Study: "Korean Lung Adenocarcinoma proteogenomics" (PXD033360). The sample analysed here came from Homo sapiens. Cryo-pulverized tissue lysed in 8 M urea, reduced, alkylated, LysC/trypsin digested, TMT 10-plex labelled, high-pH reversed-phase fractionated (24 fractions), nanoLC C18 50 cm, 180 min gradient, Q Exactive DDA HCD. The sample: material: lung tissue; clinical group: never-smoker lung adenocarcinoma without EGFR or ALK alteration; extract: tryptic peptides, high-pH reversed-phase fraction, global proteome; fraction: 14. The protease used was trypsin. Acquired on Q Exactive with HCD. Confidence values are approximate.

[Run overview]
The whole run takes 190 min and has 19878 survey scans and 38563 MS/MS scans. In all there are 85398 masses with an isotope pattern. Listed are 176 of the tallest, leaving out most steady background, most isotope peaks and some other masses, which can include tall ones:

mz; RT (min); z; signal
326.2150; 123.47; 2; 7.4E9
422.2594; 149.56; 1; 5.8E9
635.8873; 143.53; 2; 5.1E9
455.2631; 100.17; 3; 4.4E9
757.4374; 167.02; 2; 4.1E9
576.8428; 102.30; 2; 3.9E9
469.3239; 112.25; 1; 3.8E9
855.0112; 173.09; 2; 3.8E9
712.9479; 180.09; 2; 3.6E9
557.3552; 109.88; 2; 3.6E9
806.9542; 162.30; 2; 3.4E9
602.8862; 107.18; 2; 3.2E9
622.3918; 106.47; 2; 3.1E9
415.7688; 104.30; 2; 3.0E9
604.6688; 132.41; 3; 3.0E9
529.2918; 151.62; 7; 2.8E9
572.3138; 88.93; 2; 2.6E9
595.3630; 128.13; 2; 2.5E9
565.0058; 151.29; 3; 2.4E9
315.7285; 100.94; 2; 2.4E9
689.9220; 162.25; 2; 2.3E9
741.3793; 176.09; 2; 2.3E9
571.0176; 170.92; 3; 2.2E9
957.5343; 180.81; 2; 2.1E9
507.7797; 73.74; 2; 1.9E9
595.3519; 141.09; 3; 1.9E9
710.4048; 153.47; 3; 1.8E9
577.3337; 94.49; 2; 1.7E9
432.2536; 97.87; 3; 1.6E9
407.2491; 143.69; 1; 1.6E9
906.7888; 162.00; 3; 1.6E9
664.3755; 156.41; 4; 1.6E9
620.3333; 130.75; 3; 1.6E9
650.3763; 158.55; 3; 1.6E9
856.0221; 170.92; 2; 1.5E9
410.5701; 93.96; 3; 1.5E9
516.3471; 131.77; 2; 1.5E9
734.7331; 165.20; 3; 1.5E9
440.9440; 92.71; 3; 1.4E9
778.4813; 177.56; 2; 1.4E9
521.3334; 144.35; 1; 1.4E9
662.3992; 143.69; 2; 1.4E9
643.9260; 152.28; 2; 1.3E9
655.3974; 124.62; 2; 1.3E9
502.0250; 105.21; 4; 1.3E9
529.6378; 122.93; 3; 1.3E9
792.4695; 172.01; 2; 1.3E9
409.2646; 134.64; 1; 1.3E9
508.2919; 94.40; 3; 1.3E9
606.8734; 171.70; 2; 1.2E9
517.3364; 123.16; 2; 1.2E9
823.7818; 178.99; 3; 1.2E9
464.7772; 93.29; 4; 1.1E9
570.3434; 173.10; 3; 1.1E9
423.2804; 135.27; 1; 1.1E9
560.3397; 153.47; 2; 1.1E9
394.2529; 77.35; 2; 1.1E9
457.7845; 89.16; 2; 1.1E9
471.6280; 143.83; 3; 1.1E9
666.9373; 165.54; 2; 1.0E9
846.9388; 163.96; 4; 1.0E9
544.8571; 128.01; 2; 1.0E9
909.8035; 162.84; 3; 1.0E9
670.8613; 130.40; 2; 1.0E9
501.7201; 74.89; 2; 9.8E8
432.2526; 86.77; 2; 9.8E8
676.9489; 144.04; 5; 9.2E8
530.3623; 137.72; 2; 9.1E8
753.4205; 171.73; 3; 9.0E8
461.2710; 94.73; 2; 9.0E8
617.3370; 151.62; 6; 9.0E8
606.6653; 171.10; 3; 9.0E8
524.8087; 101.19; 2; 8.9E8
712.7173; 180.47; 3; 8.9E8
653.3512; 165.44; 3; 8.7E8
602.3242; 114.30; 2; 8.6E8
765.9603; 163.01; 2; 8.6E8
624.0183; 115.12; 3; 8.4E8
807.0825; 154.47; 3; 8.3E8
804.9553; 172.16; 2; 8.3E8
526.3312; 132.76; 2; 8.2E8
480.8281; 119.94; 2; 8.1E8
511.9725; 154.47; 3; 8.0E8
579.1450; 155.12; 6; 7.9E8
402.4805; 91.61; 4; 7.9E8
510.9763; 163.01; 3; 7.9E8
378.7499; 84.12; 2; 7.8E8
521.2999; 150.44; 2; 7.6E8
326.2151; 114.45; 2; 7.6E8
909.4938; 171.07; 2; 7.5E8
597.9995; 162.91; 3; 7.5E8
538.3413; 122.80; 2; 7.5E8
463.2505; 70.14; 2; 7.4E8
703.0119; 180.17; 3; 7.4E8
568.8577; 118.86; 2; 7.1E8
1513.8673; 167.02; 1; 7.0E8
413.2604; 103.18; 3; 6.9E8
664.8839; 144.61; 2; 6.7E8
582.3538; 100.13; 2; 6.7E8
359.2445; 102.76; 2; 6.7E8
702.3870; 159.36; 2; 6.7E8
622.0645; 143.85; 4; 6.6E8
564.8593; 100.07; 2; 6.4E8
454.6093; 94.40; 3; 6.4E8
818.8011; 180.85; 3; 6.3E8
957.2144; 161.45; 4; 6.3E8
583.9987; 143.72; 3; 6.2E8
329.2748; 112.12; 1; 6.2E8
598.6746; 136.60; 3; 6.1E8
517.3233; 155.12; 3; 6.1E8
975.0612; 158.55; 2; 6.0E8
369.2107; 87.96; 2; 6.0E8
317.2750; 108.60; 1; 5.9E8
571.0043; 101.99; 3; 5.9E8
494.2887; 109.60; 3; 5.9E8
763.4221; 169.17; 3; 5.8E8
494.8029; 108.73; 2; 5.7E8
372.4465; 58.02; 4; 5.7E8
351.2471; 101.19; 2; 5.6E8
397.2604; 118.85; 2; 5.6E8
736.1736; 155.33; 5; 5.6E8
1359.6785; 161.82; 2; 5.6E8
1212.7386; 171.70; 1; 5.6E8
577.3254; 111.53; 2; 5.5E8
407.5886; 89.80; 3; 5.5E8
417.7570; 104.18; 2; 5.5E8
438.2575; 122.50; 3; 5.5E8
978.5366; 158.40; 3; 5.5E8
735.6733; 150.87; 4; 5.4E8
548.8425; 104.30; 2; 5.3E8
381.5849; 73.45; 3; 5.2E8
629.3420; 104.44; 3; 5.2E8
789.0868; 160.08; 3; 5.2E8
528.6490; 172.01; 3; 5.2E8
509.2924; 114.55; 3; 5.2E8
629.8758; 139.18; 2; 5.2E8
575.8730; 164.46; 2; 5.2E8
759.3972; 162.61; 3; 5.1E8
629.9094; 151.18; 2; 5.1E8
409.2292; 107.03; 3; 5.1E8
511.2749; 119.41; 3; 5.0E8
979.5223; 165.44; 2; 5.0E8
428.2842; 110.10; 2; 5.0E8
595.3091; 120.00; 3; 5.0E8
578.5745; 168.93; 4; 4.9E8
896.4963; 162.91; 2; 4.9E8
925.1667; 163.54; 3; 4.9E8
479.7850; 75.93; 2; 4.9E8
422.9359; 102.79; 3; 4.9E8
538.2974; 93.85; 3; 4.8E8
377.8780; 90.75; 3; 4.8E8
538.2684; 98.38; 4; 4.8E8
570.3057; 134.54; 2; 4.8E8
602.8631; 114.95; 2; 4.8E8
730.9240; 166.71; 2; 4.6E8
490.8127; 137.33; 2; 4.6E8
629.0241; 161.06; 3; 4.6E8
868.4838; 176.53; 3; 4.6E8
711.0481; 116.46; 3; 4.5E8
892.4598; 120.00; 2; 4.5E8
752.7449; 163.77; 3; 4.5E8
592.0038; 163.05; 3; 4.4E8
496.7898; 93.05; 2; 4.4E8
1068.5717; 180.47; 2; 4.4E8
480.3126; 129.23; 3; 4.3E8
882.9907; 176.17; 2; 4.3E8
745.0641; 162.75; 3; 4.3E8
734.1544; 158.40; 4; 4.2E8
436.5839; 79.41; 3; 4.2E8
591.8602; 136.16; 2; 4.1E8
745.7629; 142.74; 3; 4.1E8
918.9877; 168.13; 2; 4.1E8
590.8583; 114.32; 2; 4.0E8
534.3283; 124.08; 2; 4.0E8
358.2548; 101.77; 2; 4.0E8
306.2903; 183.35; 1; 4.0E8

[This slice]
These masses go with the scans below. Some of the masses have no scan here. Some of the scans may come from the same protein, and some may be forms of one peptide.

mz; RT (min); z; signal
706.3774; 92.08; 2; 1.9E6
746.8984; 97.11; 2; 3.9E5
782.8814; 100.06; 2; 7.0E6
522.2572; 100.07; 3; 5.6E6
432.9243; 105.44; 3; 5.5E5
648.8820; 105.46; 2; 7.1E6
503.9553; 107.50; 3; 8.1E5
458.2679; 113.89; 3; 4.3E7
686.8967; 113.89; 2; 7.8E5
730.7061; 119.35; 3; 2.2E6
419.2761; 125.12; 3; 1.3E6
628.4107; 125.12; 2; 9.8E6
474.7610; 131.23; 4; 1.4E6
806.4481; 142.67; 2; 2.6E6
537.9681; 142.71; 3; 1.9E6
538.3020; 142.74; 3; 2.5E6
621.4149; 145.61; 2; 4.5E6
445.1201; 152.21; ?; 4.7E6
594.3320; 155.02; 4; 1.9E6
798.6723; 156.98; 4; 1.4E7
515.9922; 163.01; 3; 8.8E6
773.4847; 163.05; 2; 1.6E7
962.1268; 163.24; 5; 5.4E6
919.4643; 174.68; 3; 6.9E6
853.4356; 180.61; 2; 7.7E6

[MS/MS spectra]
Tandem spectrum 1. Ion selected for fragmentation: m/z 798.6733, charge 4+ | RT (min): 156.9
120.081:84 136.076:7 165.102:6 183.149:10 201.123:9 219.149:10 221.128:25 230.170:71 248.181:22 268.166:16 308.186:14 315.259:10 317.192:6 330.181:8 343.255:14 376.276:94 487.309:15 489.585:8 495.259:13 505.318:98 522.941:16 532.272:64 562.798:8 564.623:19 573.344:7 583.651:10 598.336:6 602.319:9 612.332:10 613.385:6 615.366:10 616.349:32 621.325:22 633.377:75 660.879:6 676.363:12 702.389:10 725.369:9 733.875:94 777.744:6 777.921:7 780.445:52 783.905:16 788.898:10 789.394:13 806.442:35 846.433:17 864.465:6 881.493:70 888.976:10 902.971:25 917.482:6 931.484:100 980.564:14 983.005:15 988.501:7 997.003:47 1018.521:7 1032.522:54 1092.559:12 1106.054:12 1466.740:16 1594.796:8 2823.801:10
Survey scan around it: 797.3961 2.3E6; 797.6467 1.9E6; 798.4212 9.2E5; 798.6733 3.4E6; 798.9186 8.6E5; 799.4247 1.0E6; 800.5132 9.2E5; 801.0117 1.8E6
What each peak is: 376.28 y(1) +K[+229.1629], 505.32 y(2) +E, 633.38 y(3) +Q, 317.19 y(3) 2+, 780.45 y(4) +F, 881.49 y(5) +T, 980.56 y(6) +V, 343.26 b(1) +[+229.1629]-I, 573.34 b(3) +TE, 702.39 b(4) +E, 562.80 b(7) 2+ +ERH, 612.33 b(8) 2+ +V, 676.36 b(9) 2+ +Q, 1466.74 b(10) +D, 733.88 b(10) 2+, 489.59 b(10) 3+, 1594.80 b(11) +Q, 532.27 b(11) 3+, 846.43 b(12) 2+ +P, 564.62 b(12) 3+, 902.97 b(13) 2+ +L, 602.32 b(13) 3+, 931.48 b(14) 2+ +G, 621.33 b(14) 3+, 997.00 b(15) 2+ +M, 1032.52 b(16) 2+ +A, 1106.05 b(17) 2+ +F, 487.31 y(2)-H2O, 615.37 y(3)-H2O, 616.35 y(3)-NH3, 308.19 y(3)-H2O 2+, 864.47 y(5)-NH3, 725.37 b(10)-NH3 2+, 788.90 b(11)-H2O 2+, 789.39 b(11)-NH3 2+, 315.26 a(1), 201.12 int VT, 268.17 int PLG, 495.26 int FVTF, 120.08 immonium F, 230.17 whole tag
Assignment: [+229.1629]-ITEEERHVQDQPLGMAFVTFQEK[+229.1629] at M+1 - 99%

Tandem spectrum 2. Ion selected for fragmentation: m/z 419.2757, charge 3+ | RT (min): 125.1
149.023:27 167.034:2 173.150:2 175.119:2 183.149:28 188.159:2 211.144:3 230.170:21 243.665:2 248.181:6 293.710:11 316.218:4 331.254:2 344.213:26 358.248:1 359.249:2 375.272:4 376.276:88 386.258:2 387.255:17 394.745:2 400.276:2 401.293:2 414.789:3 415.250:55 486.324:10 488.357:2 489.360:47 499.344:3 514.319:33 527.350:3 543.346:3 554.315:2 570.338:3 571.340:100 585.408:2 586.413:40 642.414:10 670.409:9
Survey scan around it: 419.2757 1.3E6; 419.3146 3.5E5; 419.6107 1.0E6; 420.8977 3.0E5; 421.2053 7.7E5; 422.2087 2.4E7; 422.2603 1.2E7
What each peak is: 376.28 y(1) +K[+229.1629], 489.36 y(2) +I, 586.41 y(3) +P, 293.71 y(3) 2+, 344.21 b(1) +[+229.1629]-N, 415.25 b(2) +A, 514.32 b(3) +V, 571.34 b(4) +G, 670.41 b(5) +V, 359.25 y(1)-NH3, 554.32 b(4)-NH3, 316.22 a(1), 387.26 a(2), 486.32 a(3), 543.35 a(4), 642.41 a(5), 183.15 int PI-CO, 211.14 int PI, 230.17 whole tag
Assignment: [+229.1629]-NAVGVPIK[+229.1629] - 99%

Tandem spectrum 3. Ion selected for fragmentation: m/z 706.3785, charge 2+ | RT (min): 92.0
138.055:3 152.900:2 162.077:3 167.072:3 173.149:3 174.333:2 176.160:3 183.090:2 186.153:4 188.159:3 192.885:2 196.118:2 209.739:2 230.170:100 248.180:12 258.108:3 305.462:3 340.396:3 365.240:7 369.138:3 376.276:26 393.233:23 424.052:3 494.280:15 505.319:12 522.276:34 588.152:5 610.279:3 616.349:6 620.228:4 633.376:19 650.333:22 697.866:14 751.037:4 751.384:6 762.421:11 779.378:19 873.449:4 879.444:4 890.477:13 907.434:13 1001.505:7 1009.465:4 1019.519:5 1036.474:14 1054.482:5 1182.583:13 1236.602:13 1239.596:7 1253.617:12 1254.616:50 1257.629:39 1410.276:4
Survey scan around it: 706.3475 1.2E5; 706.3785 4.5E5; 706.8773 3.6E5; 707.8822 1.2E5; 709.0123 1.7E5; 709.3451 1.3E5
What each peak is: 376.28 y(1) +K[+229.1629], 505.32 y(2) +E, 633.38 y(3) +Q, 762.42 y(4) +E, 890.48 y(5) +Q, 1019.52 y(6) +E, 393.23 b(1) +[+229.1629]-Y, 522.28 b(2) +E, 650.33 b(3) +Q, 779.38 b(4) +E, 907.43 b(5) +Q, 1036.47 b(6) +E, 616.35 y(3)-NH3, 873.45 y(5)-NH3, 1001.51 y(6)-H2O, 365.24 a(1), 494.28 a(2), 751.38 a(4), 879.44 a(5), 697.87 p-NH3 2+, 258.11 int EQ, 230.17 whole tag
Assignment: [+229.1629]-YEQEQEK[+229.1629] - 99%

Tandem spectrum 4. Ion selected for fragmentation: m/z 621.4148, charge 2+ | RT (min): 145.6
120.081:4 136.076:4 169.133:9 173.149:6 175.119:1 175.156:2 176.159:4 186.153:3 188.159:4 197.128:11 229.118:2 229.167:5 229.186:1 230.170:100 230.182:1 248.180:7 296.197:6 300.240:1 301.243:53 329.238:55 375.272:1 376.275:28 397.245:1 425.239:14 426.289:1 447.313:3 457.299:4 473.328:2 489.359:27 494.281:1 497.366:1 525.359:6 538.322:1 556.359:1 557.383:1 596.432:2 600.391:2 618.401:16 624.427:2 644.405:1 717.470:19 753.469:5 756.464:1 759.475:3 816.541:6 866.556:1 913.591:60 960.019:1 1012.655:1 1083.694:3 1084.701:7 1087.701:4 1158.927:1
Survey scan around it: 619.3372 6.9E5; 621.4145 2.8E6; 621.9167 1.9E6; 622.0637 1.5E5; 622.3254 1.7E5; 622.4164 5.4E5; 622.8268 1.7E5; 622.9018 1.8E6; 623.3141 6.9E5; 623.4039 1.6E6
What each peak is: 376.28 y(1) +K[+229.1629], 489.36 y(2) +I, 618.40 y(3) +E, 717.47 y(4) +V, 816.54 y(5) +V, 913.59 y(6) +P, 457.30 y(6) 2+, 329.24 b(1) +[+229.1629]-V, 426.29 b(2) +P, 525.36 b(3) +V, 624.43 b(4) +V, 753.47 b(5) +E, 866.56 b(6) +I, 600.39 y(3)-H2O, 301.24 a(1), 497.37 a(3), 596.43 a(4), 169.13 int PV-CO, 197.13 int PV, 229.12 int VE, 296.20 int PVV, 425.24 int PVVE, 538.32 int PVVEI, 230.17 whole tag
Assignment: [+229.1629]-VPVVEIK[+229.1629] - 99%

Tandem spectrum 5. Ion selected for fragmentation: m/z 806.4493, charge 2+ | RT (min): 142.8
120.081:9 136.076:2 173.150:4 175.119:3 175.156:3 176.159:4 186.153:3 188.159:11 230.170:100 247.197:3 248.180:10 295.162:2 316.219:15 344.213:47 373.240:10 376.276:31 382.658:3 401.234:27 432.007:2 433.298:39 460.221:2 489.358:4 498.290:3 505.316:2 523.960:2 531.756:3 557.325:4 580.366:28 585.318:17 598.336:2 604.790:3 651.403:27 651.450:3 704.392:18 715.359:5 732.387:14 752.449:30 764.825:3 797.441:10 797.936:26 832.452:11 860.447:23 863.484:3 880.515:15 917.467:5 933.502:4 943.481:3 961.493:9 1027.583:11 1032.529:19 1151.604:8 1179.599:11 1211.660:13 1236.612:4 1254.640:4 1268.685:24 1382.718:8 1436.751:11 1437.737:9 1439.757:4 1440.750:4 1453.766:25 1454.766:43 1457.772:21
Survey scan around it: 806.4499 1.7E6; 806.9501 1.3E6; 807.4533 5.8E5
What each peak is: 376.28 y(1) +K[+229.1629], 433.30 y(2) +G, 580.37 y(3) +F, 651.40 y(4) +A, 752.45 y(5) +T, 880.52 y(6) +Q, 1027.58 y(7) +F, 1211.66 y(9) +PS, 1268.69 y(10) +G, 344.21 b(1) +[+229.1629]-N, 401.23 b(2) +G, 498.29 b(3) +P, 585.32 b(4) +S, 732.39 b(5) +F, 860.45 b(6) +Q, 961.49 b(7) +T, 1032.53 b(8) +A, 1179.60 b(9) +F, 1236.61 b(10) +G, 863.48 y(6)-NH3, 715.36 b(5)-NH3, 943.48 b(7)-H2O, 316.22 a(1), 373.24 a(2), 557.33 a(4), 704.39 a(5), 832.45 a(6), 933.50 a(7), 1151.60 a(9), 797.44 p-H2O 2+, 797.94 p-NH3 2+, 460.22 int PSFQ, 120.08 immonium F, 230.17 whole tag
Assignment: [+229.1629]-NGPSFQTAFGK[+229.1629] - 99%

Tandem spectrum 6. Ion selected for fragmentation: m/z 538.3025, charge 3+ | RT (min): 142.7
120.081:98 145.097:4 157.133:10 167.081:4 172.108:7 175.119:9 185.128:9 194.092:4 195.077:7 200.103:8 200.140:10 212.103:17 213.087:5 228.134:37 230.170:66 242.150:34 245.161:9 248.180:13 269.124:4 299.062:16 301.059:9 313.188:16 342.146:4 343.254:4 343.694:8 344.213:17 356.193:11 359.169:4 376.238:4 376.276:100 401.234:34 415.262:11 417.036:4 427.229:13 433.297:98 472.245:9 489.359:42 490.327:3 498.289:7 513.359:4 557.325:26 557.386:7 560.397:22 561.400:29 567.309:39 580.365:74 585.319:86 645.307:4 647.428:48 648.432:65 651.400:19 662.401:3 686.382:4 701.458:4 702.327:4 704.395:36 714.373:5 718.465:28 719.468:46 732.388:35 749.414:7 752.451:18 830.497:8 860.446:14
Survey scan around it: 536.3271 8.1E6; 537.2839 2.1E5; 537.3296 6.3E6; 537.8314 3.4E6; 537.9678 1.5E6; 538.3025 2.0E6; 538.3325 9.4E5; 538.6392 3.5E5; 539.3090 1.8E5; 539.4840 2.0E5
What each peak is: 376.28 y(1) +K[+229.1629], 433.30 y(2) +G, 580.37 y(3) +F, 651.40 y(4) +A, 752.45 y(5) +T, 344.21 b(1) +[+229.1629]-N, 401.23 b(2) +G, 498.29 b(3) +P, 585.32 b(4) +S, 732.39 b(5) +F, 860.45 b(6) +Q, 567.31 b(4)-H2O, 714.37 b(5)-H2O, 557.33 a(4), 704.40 a(5), 120.08 immonium F, 230.17 whole tag
Assignment: [+229.1629]-NGPSFQTAFGK[+229.1629] at M+1 - 99%

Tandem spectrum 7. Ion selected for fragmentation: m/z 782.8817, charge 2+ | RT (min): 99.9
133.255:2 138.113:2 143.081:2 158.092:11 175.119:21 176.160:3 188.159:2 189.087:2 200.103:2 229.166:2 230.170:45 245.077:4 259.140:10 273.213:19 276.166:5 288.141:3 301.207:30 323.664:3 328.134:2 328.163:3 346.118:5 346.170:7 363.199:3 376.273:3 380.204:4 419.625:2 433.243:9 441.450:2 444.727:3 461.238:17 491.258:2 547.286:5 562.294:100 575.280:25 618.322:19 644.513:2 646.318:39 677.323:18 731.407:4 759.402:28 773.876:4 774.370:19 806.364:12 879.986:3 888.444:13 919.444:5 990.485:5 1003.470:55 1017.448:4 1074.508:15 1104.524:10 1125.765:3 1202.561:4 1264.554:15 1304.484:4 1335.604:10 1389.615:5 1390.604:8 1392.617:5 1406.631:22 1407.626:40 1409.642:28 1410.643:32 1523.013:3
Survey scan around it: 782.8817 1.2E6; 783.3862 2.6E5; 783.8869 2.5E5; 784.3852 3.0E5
What each peak is: 175.12 y(1) +R, 276.17 y(2) +T, 363.20 y(3) +S, 491.26 y(4) +Q, 562.29 y(5) +A, 677.32 y(6) +D, 806.36 y(7) +E, 919.44 y(8) +I, 990.49 y(9) +A, 1104.52 y(10) +N, 1264.55 y(11) +C[+57.0215], 301.21 b(1) +[+229.1629]-A, 461.24 b(2) +C[+57.0215], 575.28 b(3) +N, 646.32 b(4) +A, 759.40 b(5) +I, 888.44 b(6) +E, 1003.47 b(7) +D, 1074.51 b(8) +A, 1202.56 b(9) +Q, 158.09 y(1)-NH3, 259.14 y(2)-NH3, 346.17 y(3)-NH3, 273.21 a(1), 433.24 a(2), 547.29 a(3), 618.32 a(4), 731.41 a(5), 773.88 p-H2O 2+, 774.37 p-NH3 2+, 189.09 int ST, 200.10 int AQ, 245.08 int ED, 346.12 int C[+57.0215]NA, 230.17 whole tag
Assignment: [+229.1629]-AC[+57.0215]NAIEDAQSTR - 99%

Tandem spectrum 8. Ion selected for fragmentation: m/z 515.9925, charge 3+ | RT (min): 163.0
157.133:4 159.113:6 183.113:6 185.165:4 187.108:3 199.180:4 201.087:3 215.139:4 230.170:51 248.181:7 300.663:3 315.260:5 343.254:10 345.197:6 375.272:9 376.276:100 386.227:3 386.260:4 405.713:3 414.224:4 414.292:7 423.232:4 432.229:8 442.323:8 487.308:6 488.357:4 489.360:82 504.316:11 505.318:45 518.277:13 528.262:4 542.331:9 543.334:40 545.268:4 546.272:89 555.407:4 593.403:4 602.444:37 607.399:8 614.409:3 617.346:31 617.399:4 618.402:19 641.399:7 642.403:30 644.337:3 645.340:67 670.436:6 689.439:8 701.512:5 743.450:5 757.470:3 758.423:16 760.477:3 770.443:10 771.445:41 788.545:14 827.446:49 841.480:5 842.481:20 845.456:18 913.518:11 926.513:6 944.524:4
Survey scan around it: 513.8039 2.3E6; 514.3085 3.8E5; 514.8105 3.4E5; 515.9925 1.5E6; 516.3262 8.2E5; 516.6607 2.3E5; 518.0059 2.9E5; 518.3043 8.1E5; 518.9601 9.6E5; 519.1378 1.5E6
What each peak is: 376.28 y(1) +K[+229.1629], 489.36 y(2) +I, 602.44 y(3) +I, 701.51 y(4) +V, 788.55 y(5) +S, 345.20 b(1) +[+229.1629]-D, 432.23 b(2) +S, 546.27 b(3) +N, 645.34 b(4) +V, 758.42 b(5) +L, 845.46 b(6) +S, 944.52 b(7) +V, 386.26 y(5)-NH3 2+, 528.26 b(3)-H2O, 827.45 b(6)-H2O, 926.51 b(7)-H2O, 518.28 a(3), 617.35 a(4), 159.11 int SV-CO, 187.11 int SV, 230.17 whole tag
Assignment: [+229.1629]-DSNVLSVIIK[+229.1629] - 99%

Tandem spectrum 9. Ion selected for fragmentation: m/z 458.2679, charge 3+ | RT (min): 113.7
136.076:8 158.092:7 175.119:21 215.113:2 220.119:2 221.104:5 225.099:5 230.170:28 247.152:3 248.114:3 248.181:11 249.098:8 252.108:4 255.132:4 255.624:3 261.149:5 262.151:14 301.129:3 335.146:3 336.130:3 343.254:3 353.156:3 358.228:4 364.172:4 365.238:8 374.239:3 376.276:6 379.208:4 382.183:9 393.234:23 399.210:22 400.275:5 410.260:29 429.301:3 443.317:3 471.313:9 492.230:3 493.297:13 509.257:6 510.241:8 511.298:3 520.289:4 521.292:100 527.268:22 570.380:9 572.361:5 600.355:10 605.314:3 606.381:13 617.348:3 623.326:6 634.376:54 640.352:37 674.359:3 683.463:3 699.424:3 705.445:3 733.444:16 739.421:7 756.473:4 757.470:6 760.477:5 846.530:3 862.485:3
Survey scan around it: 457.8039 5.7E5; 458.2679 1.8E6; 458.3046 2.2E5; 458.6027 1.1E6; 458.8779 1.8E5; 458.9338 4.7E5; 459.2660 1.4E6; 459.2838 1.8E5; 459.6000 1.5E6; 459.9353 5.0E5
What each peak is: 175.12 y(1) +R, 262.15 y(2) +S, 399.21 y(3) +H, 527.27 y(4) +Q, 640.35 y(5) +L, 739.42 y(6) +V, 393.23 b(1) +[+229.1629]-Y, 521.29 b(2) +Q, 634.38 b(3) +L, 733.44 b(4) +V, 846.53 b(5) +L, 158.09 y(1)-NH3, 382.18 y(3)-NH3, 509.26 y(4)-H2O, 510.24 y(4)-NH3, 255.13 y(4)-H2O 2+, 255.62 y(4)-NH3 2+, 623.33 y(5)-NH3, 617.35 b(3)-NH3, 365.24 a(1), 493.30 a(2), 606.38 a(3), 705.45 a(4), 225.10 int HS, 335.15 int QHS-H2O, 353.16 int QHS, 379.21 int LQH, 136.08 immonium Y, 230.17 whole tag
Assignment: [+229.1629]-YQLVLQHSR - 99%

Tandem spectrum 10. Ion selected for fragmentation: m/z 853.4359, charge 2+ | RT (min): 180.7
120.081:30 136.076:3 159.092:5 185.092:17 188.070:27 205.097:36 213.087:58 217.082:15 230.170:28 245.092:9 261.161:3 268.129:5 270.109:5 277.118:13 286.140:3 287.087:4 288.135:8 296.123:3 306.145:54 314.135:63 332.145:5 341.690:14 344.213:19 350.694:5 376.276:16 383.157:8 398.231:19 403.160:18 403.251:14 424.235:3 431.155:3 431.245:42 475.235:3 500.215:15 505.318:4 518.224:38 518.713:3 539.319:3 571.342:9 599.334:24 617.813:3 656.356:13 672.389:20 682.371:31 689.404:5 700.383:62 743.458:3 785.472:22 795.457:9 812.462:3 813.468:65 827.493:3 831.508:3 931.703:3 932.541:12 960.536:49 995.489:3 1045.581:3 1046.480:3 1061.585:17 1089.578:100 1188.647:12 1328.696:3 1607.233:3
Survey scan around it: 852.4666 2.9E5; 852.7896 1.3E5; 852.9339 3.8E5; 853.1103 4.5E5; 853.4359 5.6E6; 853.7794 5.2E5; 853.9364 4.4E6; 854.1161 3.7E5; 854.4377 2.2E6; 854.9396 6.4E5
What each peak is: 205.10 y(1) +W, 306.15 y(2) +T, 518.22 y(4) +PD, 344.21 b(1) +[+229.1629]-N, 431.25 b(2) +S, 599.33 b(4) +PA, 700.38 b(5) +T, 813.47 b(6) +L, 960.54 b(7) +F, 1089.58 b(8) +E, 1188.65 b(9) +V, 288.14 y(2)-H2O, 403.16 y(3)-H2O, 500.22 y(4)-H2O, 682.37 b(5)-H2O, 795.46 b(6)-H2O, 403.25 a(2), 571.34 a(4), 672.39 a(5), 785.47 a(6), 932.54 a(7), 1061.59 a(8), 185.09 int SP, 213.09 int PD, 217.08 int DT, 261.16 int LF, 277.12 int FE, 296.12 int PDT-H2O, 314.14 int PDT, 120.08 immonium F, 159.09 immonium W, 230.17 whole tag
Assignment: [+229.1629]-NSPATLFEVPDTW - 99%

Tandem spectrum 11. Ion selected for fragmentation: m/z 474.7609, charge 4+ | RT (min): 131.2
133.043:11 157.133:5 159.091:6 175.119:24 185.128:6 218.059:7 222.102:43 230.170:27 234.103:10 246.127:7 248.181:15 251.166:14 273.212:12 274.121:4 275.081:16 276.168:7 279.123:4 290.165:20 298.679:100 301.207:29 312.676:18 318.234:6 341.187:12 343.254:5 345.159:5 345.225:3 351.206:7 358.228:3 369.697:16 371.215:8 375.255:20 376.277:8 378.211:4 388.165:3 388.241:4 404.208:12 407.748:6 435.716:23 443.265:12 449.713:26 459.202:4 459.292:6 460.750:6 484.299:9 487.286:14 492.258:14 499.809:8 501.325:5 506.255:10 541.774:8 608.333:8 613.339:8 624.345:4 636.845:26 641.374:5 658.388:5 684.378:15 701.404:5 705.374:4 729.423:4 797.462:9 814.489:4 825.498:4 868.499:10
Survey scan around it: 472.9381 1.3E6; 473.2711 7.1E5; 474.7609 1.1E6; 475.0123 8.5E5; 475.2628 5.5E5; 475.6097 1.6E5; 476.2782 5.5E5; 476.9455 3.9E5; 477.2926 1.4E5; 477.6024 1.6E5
What each peak is: 175.12 y(1) +R, 388.24 y(3) +GR, 501.33 y(4) +L, 251.17 y(4) 2+, 701.40 y(6) +AE, 351.21 y(6) 2+, 814.49 y(7) +L, 407.75 y(7) 2+, 443.27 y(8) 2+ +A, 499.81 y(9) 2+ +L, 608.33 y(11) 2+ +GC[+57.0215], 636.85 y(12) 2+ +G, 705.37 y(13) 2+ +H, 301.21 b(1) +[+229.1629]-A, 487.29 b(2) +W, 624.35 b(3) +H, 312.68 b(3) 2+, 341.19 b(4) 2+ +G, 369.70 b(5) 2+ +G, 449.71 b(6) 2+ +C[+57.0215], 506.26 b(7) 2+ +L, 541.77 b(8) 2+ +A, 371.22 y(3)-NH3, 484.30 y(4)-NH3, 613.34 y(5)-NH3, 684.38 y(6)-NH3, 797.46 y(7)-NH3, 868.50 y(8)-NH3, 273.21 a(1), 459.29 a(2), 157.13 int LA-CO, 185.13 int LA, 218.06 int GC[+57.0215], 246.13 int C[+57.0215]L-CO, 274.12 int C[+57.0215]L, 275.08 int GGC[+57.0215], 345.16 int C[+57.0215]LA, 388.17 int GGC[+57.0215]L, 133.04 immonium C(cam), 159.09 immonium W, 230.17 whole tag
Assignment: [+229.1629]-AWHGGC[+57.0215]LALAELGRR - 99%

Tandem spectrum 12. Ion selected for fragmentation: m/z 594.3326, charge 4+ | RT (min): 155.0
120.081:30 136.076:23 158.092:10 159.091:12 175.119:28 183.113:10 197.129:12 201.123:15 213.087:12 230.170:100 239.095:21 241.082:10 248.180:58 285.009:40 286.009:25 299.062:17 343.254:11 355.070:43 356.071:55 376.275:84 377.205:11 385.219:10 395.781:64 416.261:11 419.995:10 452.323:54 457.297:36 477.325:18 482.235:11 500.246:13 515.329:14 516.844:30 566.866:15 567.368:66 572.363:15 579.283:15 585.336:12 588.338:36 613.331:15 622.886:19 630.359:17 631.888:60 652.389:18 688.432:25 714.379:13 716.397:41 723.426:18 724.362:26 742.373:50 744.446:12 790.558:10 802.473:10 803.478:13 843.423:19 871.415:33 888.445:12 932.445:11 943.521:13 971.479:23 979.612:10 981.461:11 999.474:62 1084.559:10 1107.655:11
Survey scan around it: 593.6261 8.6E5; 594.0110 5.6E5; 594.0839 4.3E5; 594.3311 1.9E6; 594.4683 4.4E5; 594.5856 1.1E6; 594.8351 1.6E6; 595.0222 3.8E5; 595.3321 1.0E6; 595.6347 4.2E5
What each peak is: 376.28 y(1) +K[+229.1629], 790.56 y(3) +GK[+229.1629], 395.78 y(3) 2+, 452.32 y(4) 2+ +L, 516.84 y(5) 2+ +E, 567.37 y(6) 2+ +T, 631.89 y(7) 2+ +E, 688.43 y(8) 2+ +I, 385.22 b(3) +EVR, 500.25 b(4) +D, 613.33 b(5) +L, 742.37 b(6) +E, 871.42 b(7) +E, 999.47 b(8) +Q, 622.89 y(7)-H2O 2+, 482.24 b(4)-H2O, 724.36 b(6)-H2O, 981.46 b(8)-H2O, 201.12 a(2), 585.34 a(5), 714.38 a(6), 843.42 a(7), 971.48 a(8), 230.17 whole tag
Assignment: EVRDLEEQIETELGK[+229.1629]K[+229.1629] - 90%

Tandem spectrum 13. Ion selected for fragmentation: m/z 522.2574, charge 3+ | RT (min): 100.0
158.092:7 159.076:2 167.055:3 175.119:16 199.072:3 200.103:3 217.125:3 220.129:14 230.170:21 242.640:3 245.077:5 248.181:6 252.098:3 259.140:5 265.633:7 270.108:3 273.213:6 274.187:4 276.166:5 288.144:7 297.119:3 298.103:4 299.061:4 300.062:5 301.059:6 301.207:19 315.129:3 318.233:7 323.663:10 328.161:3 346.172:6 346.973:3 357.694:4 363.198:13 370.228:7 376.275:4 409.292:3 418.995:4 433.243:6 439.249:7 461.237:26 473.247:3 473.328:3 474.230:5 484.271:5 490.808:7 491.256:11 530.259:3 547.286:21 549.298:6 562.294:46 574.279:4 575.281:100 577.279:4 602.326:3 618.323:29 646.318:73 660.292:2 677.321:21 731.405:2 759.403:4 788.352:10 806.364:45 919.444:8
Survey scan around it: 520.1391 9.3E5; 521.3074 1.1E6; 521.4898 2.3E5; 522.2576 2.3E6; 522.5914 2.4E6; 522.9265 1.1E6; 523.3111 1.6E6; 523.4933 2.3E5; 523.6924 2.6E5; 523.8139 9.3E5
Same neutral mass as scan 7, at another charge and at about the same time. Shared peaks include scan 7's y(1), y(2), y(3), y(4), y(5), y(6), y(7) and y(8).
What each peak is: 175.12 y(1) +R, 276.17 y(2) +T, 363.20 y(3) +S, 491.26 y(4) +Q, 562.29 y(5) +A, 677.32 y(6) +D, 806.36 y(7) +E, 919.44 y(8) +I, 301.21 b(1) +[+229.1629]-A, 461.24 b(2) +C[+57.0215], 575.28 b(3) +N, 646.32 b(4) +A, 759.40 b(5) +I, 158.09 y(1)-NH3, 259.14 y(2)-NH3, 346.17 y(3)-NH3, 473.25 y(4)-H2O, 474.23 y(4)-NH3, 660.29 y(6)-NH3, 788.35 y(7)-H2O, 273.21 a(1), 433.24 a(2), 547.29 a(3), 618.32 a(4), 731.41 a(5), 200.10 int AQ, 245.08 int ED, 315.13 int DAQ, 230.17 whole tag
Assignment: [+229.1629]-AC[+57.0215]NAIEDAQSTR - 99%

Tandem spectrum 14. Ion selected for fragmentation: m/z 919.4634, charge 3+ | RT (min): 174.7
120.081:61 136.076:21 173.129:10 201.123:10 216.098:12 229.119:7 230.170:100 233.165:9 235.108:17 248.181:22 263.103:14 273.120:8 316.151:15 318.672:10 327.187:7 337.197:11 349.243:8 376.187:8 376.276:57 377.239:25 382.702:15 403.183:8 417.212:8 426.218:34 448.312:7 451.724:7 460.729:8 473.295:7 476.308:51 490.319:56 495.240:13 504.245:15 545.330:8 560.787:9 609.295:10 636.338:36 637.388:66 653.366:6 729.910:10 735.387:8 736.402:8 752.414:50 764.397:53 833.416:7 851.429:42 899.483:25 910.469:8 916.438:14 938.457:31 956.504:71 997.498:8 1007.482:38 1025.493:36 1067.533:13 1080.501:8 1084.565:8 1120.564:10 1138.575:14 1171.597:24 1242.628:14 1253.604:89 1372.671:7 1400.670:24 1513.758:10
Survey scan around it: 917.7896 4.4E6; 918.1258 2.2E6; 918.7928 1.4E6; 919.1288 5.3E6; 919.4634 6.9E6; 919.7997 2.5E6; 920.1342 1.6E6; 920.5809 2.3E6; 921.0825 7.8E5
What each peak is: 376.28 y(1) +K[+229.1629], 490.32 y(2) +N, 637.39 y(3) +F, 752.41 y(4) +D, 899.48 y(5) +F, 956.50 y(6) +G, 1084.57 y(7) +Q, 1171.60 y(8) +S, 1242.63 y(9) +A, 377.24 b(1) +[+229.1629]-F, 476.31 b(2) +V, 636.34 b(3) +C[+57.0215], 764.40 b(4) +Q, 851.43 b(5) +S, 938.46 b(6) +S, 1025.49 b(7) +S, 1138.58 b(8) +I, 1253.60 b(9) +D, 1400.67 b(10) +F, 1513.76 b(11) +L, 473.30 y(2)-NH3, 735.39 y(4)-NH3, 1067.53 y(7)-NH3, 833.42 b(5)-H2O, 1007.48 b(7)-H2O, 1120.56 b(8)-H2O, 349.24 a(1), 448.31 a(2), 736.40 a(4), 910.47 a(6), 997.50 a(7), 1372.67 a(10), 173.13 int SI-CO, 201.12 int SI, 216.10 int QS, 229.12 int ID, 235.11 int DF-CO, 263.10 int DF, 273.12 int SQG, 316.15 int SID, 376.19 int IDF, 403.18 int SSID, 120.08 immonium F, 230.17 whole tag
Assignment: [+229.1629]-FVC[+57.0215]QSSSIDFLASQGFDFNK[+229.1629] at M+1 - 99%

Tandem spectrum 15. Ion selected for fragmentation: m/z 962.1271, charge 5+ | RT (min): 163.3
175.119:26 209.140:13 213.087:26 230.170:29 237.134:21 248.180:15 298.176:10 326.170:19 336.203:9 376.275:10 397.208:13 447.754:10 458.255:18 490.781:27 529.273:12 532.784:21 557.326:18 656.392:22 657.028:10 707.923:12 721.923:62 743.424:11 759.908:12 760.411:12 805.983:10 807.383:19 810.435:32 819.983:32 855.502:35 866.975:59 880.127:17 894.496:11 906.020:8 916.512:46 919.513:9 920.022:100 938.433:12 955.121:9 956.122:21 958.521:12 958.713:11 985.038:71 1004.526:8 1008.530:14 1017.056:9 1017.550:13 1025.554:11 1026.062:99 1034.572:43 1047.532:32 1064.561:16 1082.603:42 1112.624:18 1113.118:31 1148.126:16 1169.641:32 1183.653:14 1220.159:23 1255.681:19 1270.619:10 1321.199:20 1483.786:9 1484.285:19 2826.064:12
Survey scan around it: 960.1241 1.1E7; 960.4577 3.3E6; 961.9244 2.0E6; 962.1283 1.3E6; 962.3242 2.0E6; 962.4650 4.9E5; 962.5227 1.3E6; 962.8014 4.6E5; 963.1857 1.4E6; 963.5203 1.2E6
What each peak is: 175.12 y(1) +R, 529.27 y(4) +PQE, 1064.56 y(9), 532.78 y(9) 2+, 759.91 y(13) 2+, 810.44 y(14) 2+ +T, 866.98 y(15) 2+ +I, 916.51 y(16) 2+ +V, 985.04 y(17) 2+ +H, 657.03 y(17) 3+, 1034.57 y(18) 2+ +V, 1112.62 y(20) 2+ +GV, 1169.64 y(21) 2+ +N, 1220.16 y(22) 2+ +T, 1255.68 y(23) 2+ +A, 1321.20 y(24) 2+ +M, 1483.79 y(27) 2+ +PDI, 458.26 b(2) +[+229.1629]-NN, 557.33 b(3) +V, 656.39 b(4) +V, 743.42 b(5) +S, 721.92 b(9) 2+, 819.98 b(11) 2+ +PV, 855.50 b(12) 2+ +A, 920.02 b(13) 2+ +E, 1026.06 b(15) 2+ +PD, 1082.60 b(16) 2+ +I, 1148.13 b(17) 2+ +M, 1183.65 b(18) 2+ +A, 1047.53 y(9)-NH3, 1017.06 b(15)-H2O 2+, 1017.55 b(15)-NH3 2+, 209.14 int VH-CO, 213.09 int PD, 237.13 int VH, 326.17 int EPV, 336.20 int VVH, 397.21 int EPVA, 230.17 whole tag, 760.41 y(13) 2+ isotope, 1113.12 y(20) 2+ isotope, 1484.29 y(27) 2+ isotope
Assignment: [+229.1629]-NNVVSVNK[+229.1629]EPVAEPDIMATNGVVHVITNVLQPPANRPQER at M+2 - 99%

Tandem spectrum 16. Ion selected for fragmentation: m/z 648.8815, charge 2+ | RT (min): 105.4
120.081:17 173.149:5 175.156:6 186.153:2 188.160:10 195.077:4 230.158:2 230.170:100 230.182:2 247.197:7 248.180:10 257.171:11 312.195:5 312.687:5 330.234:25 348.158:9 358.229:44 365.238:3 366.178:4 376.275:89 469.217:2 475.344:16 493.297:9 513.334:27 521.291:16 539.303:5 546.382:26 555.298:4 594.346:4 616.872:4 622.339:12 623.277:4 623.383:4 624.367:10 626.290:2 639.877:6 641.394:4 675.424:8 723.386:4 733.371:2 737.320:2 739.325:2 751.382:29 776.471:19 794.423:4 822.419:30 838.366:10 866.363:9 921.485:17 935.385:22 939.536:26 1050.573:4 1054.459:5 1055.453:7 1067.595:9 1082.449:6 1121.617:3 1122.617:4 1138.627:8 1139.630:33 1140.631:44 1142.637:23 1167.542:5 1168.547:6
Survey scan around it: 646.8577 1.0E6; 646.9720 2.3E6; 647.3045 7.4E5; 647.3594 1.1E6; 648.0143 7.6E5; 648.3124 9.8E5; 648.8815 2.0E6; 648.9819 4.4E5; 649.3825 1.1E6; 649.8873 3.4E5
What each peak is: 376.28 y(1) +K[+229.1629], 475.34 y(2) +V, 546.38 y(3) +A, 675.42 y(4) +E, 776.47 y(5) +T, 939.54 y(6) +Y, 358.23 b(1) +[+229.1629]-Q, 521.29 b(2) +Y, 622.34 b(3) +T, 751.38 b(4) +E, 822.42 b(5) +A, 921.49 b(6) +V, 733.37 b(4)-H2O, 330.23 a(1), 493.30 a(2), 594.35 a(3), 723.39 a(4), 794.42 a(5), 639.88 p-H2O 2+, 230.17 whole tag
Assignment: [+229.1629]-QYTEAVK[+229.1629] - 99%

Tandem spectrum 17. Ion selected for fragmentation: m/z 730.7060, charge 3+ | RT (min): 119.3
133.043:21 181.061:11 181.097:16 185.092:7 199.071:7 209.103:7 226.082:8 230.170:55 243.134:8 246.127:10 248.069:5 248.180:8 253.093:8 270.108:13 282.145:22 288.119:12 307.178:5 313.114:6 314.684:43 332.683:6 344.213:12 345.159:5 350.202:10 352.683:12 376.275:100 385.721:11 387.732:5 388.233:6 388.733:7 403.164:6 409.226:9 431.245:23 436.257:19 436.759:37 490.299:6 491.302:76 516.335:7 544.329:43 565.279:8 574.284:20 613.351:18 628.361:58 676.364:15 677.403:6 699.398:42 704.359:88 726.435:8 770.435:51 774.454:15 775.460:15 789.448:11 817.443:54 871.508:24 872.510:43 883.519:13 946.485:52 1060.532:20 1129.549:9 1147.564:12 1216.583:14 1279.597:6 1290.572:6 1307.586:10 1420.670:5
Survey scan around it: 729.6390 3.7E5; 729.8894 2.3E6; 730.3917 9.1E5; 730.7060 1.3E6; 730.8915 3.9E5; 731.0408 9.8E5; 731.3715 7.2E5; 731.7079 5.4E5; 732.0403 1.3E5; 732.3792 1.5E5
What each peak is: 376.28 y(1) +K[+229.1629], 491.30 y(2) +D, 628.36 y(3) +H, 314.68 y(3) 2+, 699.40 y(4) +A, 350.20 y(4) 2+, 770.44 y(5) +A, 385.72 y(5) 2+, 883.52 y(6) +I, 344.21 b(1) +[+229.1629]-N, 431.25 b(2) +S, 544.33 b(3) +L, 704.36 b(4) +C[+57.0215], 817.44 b(5) +I, 946.49 b(6) +E, 1060.53 b(7) +N, 1147.56 b(8) +S, 1307.59 b(9) +C[+57.0215], 1420.67 b(10) +I, 1129.55 b(8)-H2O, 1290.57 b(9)-NH3, 516.34 a(3), 676.36 a(4), 789.45 a(5), 1279.60 a(9), 209.10 int AH, 243.13 int IE, 248.07 int SC[+57.0215], 253.09 int HD, 345.16 int C[+57.0215]IA, 403.16 int C[+57.0215]IE, 133.04 immonium C(cam), 230.17 whole tag
Assignment: [+229.1629]-NSLC[+57.0215]IENSC[+57.0215]IAAHDK[+229.1629] - 99%

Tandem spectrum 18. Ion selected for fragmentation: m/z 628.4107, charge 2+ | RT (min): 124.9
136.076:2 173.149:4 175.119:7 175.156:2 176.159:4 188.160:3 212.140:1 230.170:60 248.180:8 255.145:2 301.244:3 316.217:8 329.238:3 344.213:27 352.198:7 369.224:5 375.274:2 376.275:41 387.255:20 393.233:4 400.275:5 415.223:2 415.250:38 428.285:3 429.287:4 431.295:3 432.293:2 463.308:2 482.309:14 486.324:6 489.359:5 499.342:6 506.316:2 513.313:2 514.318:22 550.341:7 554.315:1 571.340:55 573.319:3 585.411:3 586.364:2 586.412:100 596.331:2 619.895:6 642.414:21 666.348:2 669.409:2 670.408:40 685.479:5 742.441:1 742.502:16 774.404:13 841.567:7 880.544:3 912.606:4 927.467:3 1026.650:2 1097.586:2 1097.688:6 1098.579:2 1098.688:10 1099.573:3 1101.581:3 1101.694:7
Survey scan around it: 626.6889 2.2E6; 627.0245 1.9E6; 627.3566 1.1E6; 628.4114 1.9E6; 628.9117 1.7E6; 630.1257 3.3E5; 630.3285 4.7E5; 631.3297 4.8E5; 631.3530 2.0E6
The same neutral mass as scan 2, in a different charge state and at about the same time. The peaks in common include that scan's b(1), b(2), b(3), b(4), b(5), y(1), y(2) and y(3).
What each peak is: 376.28 y(1) +K[+229.1629], 489.36 y(2) +I, 586.41 y(3) +P, 685.48 y(4) +V, 742.50 y(5) +G, 841.57 y(6) +V, 912.61 y(7) +A, 344.21 b(1) +[+229.1629]-N, 415.25 b(2) +A, 514.32 b(3) +V, 571.34 b(4) +G, 670.41 b(5) +V, 880.54 b(7) +PI, 554.32 b(4)-NH3, 316.22 a(1), 387.26 a(2), 486.32 a(3), 642.41 a(5), 619.90 p-NH3 2+, 230.17 whole tag
Assignment: [+229.1629]-NAVGVPIK[+229.1629] - 99%

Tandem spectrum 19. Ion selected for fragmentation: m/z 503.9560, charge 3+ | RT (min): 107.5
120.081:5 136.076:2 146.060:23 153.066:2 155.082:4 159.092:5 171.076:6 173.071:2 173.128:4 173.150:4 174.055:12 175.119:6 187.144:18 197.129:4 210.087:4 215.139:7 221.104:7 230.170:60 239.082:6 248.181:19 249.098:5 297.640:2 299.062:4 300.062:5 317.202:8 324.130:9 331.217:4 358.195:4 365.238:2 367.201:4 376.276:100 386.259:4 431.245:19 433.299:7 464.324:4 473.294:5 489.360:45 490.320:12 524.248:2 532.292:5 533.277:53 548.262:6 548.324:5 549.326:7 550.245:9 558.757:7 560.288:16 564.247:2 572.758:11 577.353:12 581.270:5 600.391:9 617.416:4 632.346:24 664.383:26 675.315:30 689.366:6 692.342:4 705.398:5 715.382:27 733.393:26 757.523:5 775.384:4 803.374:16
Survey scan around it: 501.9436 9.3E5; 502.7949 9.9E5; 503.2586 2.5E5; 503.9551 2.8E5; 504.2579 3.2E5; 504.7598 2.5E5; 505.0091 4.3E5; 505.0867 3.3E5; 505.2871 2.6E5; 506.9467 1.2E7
What each peak is: 376.28 y(1) +K[+229.1629], 490.32 y(2) +N, 577.35 y(3) +S, 664.38 y(4) +S, 331.22 b(1) +[+229.1629]-T, 533.28 b(3) +SD, 632.35 b(4) +V, 733.39 b(5) +T, 473.29 y(2)-NH3, 431.25 y(6)-NH3 2+, 715.38 b(5)-H2O, 705.40 a(5), 230.17 whole tag
Assignment: [+229.1629]-TSDVTISSNK[+229.1629] - 99%

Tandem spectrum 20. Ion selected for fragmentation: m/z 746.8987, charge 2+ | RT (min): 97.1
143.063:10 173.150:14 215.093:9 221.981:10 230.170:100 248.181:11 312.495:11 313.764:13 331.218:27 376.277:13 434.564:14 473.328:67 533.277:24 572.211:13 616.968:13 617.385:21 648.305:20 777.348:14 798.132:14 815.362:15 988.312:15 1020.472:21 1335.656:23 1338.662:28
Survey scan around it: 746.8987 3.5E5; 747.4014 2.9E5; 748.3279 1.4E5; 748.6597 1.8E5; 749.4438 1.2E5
What each peak is: 376.28 y(1) +K[+229.1629], 473.33 y(2) +P, 617.39 y(4) +GS, 331.22 b(1) +[+229.1629]-T, 533.28 b(3) +SD, 648.31 b(4) +D, 777.35 b(5) +E, 1020.47 b(8) +VGS, 230.17 whole tag
Assignment: [+229.1629]-TSDDEVGSPK[+229.1629] - 99%

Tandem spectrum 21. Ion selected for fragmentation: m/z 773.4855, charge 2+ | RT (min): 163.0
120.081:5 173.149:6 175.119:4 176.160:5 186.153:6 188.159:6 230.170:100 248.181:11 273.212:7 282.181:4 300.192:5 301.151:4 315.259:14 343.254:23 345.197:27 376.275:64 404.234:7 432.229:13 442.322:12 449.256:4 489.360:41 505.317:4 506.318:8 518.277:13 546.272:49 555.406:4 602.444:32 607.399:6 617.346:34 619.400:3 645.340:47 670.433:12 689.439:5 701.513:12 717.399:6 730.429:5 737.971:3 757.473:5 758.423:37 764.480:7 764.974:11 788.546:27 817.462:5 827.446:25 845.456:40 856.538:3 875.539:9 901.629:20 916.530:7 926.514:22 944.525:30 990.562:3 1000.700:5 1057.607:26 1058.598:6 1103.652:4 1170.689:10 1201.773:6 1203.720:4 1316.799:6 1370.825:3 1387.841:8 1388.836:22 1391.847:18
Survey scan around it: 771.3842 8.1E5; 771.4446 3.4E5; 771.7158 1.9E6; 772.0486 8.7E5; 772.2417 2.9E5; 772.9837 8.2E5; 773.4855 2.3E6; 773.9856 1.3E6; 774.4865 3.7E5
Same neutral mass as scan 8, in a different charge state and at about the same time. The peaks in common include that scan's b(5), b(6), b(7), y(1), y(2), y(3), y(4) and y(5).
What each peak is: 376.28 y(1) +K[+229.1629], 489.36 y(2) +I, 602.44 y(3) +I, 701.51 y(4) +V, 788.55 y(5) +S, 901.63 y(6) +L, 1000.70 y(7) +V, 1201.77 y(9) +SN, 345.20 b(1) +[+229.1629]-D, 432.23 b(2) +S, 546.27 b(3) +N, 645.34 b(4) +V, 758.42 b(5) +L, 845.46 b(6) +S, 944.53 b(7) +V, 1057.61 b(8) +I, 1170.69 b(9) +I, 827.45 b(6)-H2O, 926.51 b(7)-H2O, 404.23 a(2), 518.28 a(3), 617.35 a(4), 730.43 a(5), 817.46 a(6), 916.53 a(7), 764.48 p-H2O 2+, 764.97 p-NH3 2+, 282.18 int VLS-H2O, 300.19 int VLS, 301.15 int SNV, 230.17 whole tag
Assignment: [+229.1629]-DSNVLSVIIK[+229.1629] - 99%

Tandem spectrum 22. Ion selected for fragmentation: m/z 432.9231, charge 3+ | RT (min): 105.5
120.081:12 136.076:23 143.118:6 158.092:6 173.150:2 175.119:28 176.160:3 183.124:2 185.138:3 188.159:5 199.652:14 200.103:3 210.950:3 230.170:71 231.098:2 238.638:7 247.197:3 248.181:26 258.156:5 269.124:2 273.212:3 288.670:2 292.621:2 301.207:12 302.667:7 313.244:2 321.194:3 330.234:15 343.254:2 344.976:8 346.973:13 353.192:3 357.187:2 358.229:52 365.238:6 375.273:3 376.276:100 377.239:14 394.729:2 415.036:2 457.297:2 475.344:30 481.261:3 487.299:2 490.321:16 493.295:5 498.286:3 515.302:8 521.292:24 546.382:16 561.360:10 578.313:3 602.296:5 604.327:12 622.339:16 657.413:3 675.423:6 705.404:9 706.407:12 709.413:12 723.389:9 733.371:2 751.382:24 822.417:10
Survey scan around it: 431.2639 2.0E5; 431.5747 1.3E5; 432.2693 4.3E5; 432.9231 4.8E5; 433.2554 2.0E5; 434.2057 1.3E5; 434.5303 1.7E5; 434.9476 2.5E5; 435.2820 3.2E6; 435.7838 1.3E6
The same neutral mass as scan 16, at another charge and at about the same time. The peaks in common include that scan's b(2), b(3), b(4), b(5), y(1), y(2), y(3) and y(4).
What each peak is: 376.28 y(1) +K[+229.1629], 475.34 y(2) +V, 546.38 y(3) +A, 675.42 y(4) +E, 358.23 b(1) +[+229.1629]-Q, 521.29 b(2) +Y, 622.34 b(3) +T, 751.38 b(4) +E, 822.42 b(5) +A, 657.41 y(4)-H2O, 604.33 b(3)-H2O, 733.37 b(4)-H2O, 330.23 a(1), 493.30 a(2), 723.39 a(4), 231.10 int TE, 136.08 immonium Y, 230.17 whole tag
Assignment: [+229.1629]-QYTEAVK[+229.1629] - 99%

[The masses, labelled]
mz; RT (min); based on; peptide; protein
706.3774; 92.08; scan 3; [+229.1629]-YEQEQEK[+229.1629]; MTIF2
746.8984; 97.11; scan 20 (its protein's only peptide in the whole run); [+229.1629]-TSDDEVGSPK[+229.1629]; AFTPH (rests on one peptide)
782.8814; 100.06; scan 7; [+229.1629]-AC[+57.0215]NAIEDAQSTR; VPS13C
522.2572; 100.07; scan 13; [+229.1629]-AC[+57.0215]NAIEDAQSTR; VPS13C
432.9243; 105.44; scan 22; [+229.1629]-QYTEAVK[+229.1629]; TOMM34
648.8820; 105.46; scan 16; [+229.1629]-QYTEAVK[+229.1629]; TOMM34
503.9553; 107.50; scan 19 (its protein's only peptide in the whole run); [+229.1629]-TSDVTISSNK[+229.1629]; NCOR1 (rests on one peptide)
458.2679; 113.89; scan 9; [+229.1629]-YQLVLQHSR; TGFBI
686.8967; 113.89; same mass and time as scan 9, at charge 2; [+229.1629]-YQLVLQHSR; TGFBI
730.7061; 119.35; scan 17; [+229.1629]-NSLC[+57.0215]IENSC[+57.0215]IAAHDK[+229.1629]; TGFBI
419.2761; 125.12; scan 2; [+229.1629]-NAVGVPIK[+229.1629]; VPS13C
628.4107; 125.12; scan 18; [+229.1629]-NAVGVPIK[+229.1629]; VPS13C
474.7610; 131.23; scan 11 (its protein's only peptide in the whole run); [+229.1629]-AWHGGC[+57.0215]LALAELGRR; TBCD (rests on one peptide)
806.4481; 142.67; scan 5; [+229.1629]-NGPSFQTAFGK[+229.1629]; VPS13C
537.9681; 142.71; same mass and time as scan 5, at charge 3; [+229.1629]-NGPSFQTAFGK[+229.1629]; VPS13C
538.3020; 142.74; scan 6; [+229.1629]-NGPSFQTAFGK[+229.1629] at M+1; VPS13C
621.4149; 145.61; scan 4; [+229.1629]-VPVVEIK[+229.1629]; VPS13C
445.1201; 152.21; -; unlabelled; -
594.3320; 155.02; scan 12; EVRDLEEQIETELGK[+229.1629]K[+229.1629]; CCDC22
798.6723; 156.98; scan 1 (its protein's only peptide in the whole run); [+229.1629]-ITEEERHVQDQPLGMAFVTFQEK[+229.1629] at M+1; TMEM63A (rests on one peptide)
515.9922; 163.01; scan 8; [+229.1629]-DSNVLSVIIK[+229.1629]; MTIF2
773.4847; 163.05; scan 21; [+229.1629]-DSNVLSVIIK[+229.1629]; MTIF2
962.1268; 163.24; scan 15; [+229.1629]-NNVVSVNK[+229.1629]EPVAEPDIMATNGVVHVITNVLQPPANRPQER at M+2; TGFBI
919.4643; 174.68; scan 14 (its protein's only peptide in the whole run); [+229.1629]-FVC[+57.0215]QSSSIDFLASQGFDFNK[+229.1629] at M+1; PARN (rests on one peptide)
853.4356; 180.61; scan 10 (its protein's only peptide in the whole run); [+229.1629]-NSPATLFEVPDTW; PARN (rests on one peptide)

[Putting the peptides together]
- Scans 2, 4, 5, 6, 7, 13 and 18: 4 peptides of Intermembrane lipid transfer protein VPS13C (VPS13C, Q709C8). These scans cover residues 1001-1011, 1339-1345, 2428-2435 and 3722-3733 of its 3753 residues.
- Scans 3, 8 and 21: 2 peptides of Translation initiation factor IF-2, mitochondrial (MTIF2, P46199). These scans cover residues 449-455 and 512-521 of its 727 residues.
- Scans 9, 15 and 17: 3 peptides of Transforming growth factor-beta-induced protein ig-h3 (TGFBI, Q15582). These scans cover residues 30-38, 470-484 and 603-642 of its 683 residues.
- Scans 10 and 14: 2 peptides of Poly(A)-specific ribonuclease PARN (PARN, O95453). These scans cover residues 106-125 and 627-639 of its 639 residues.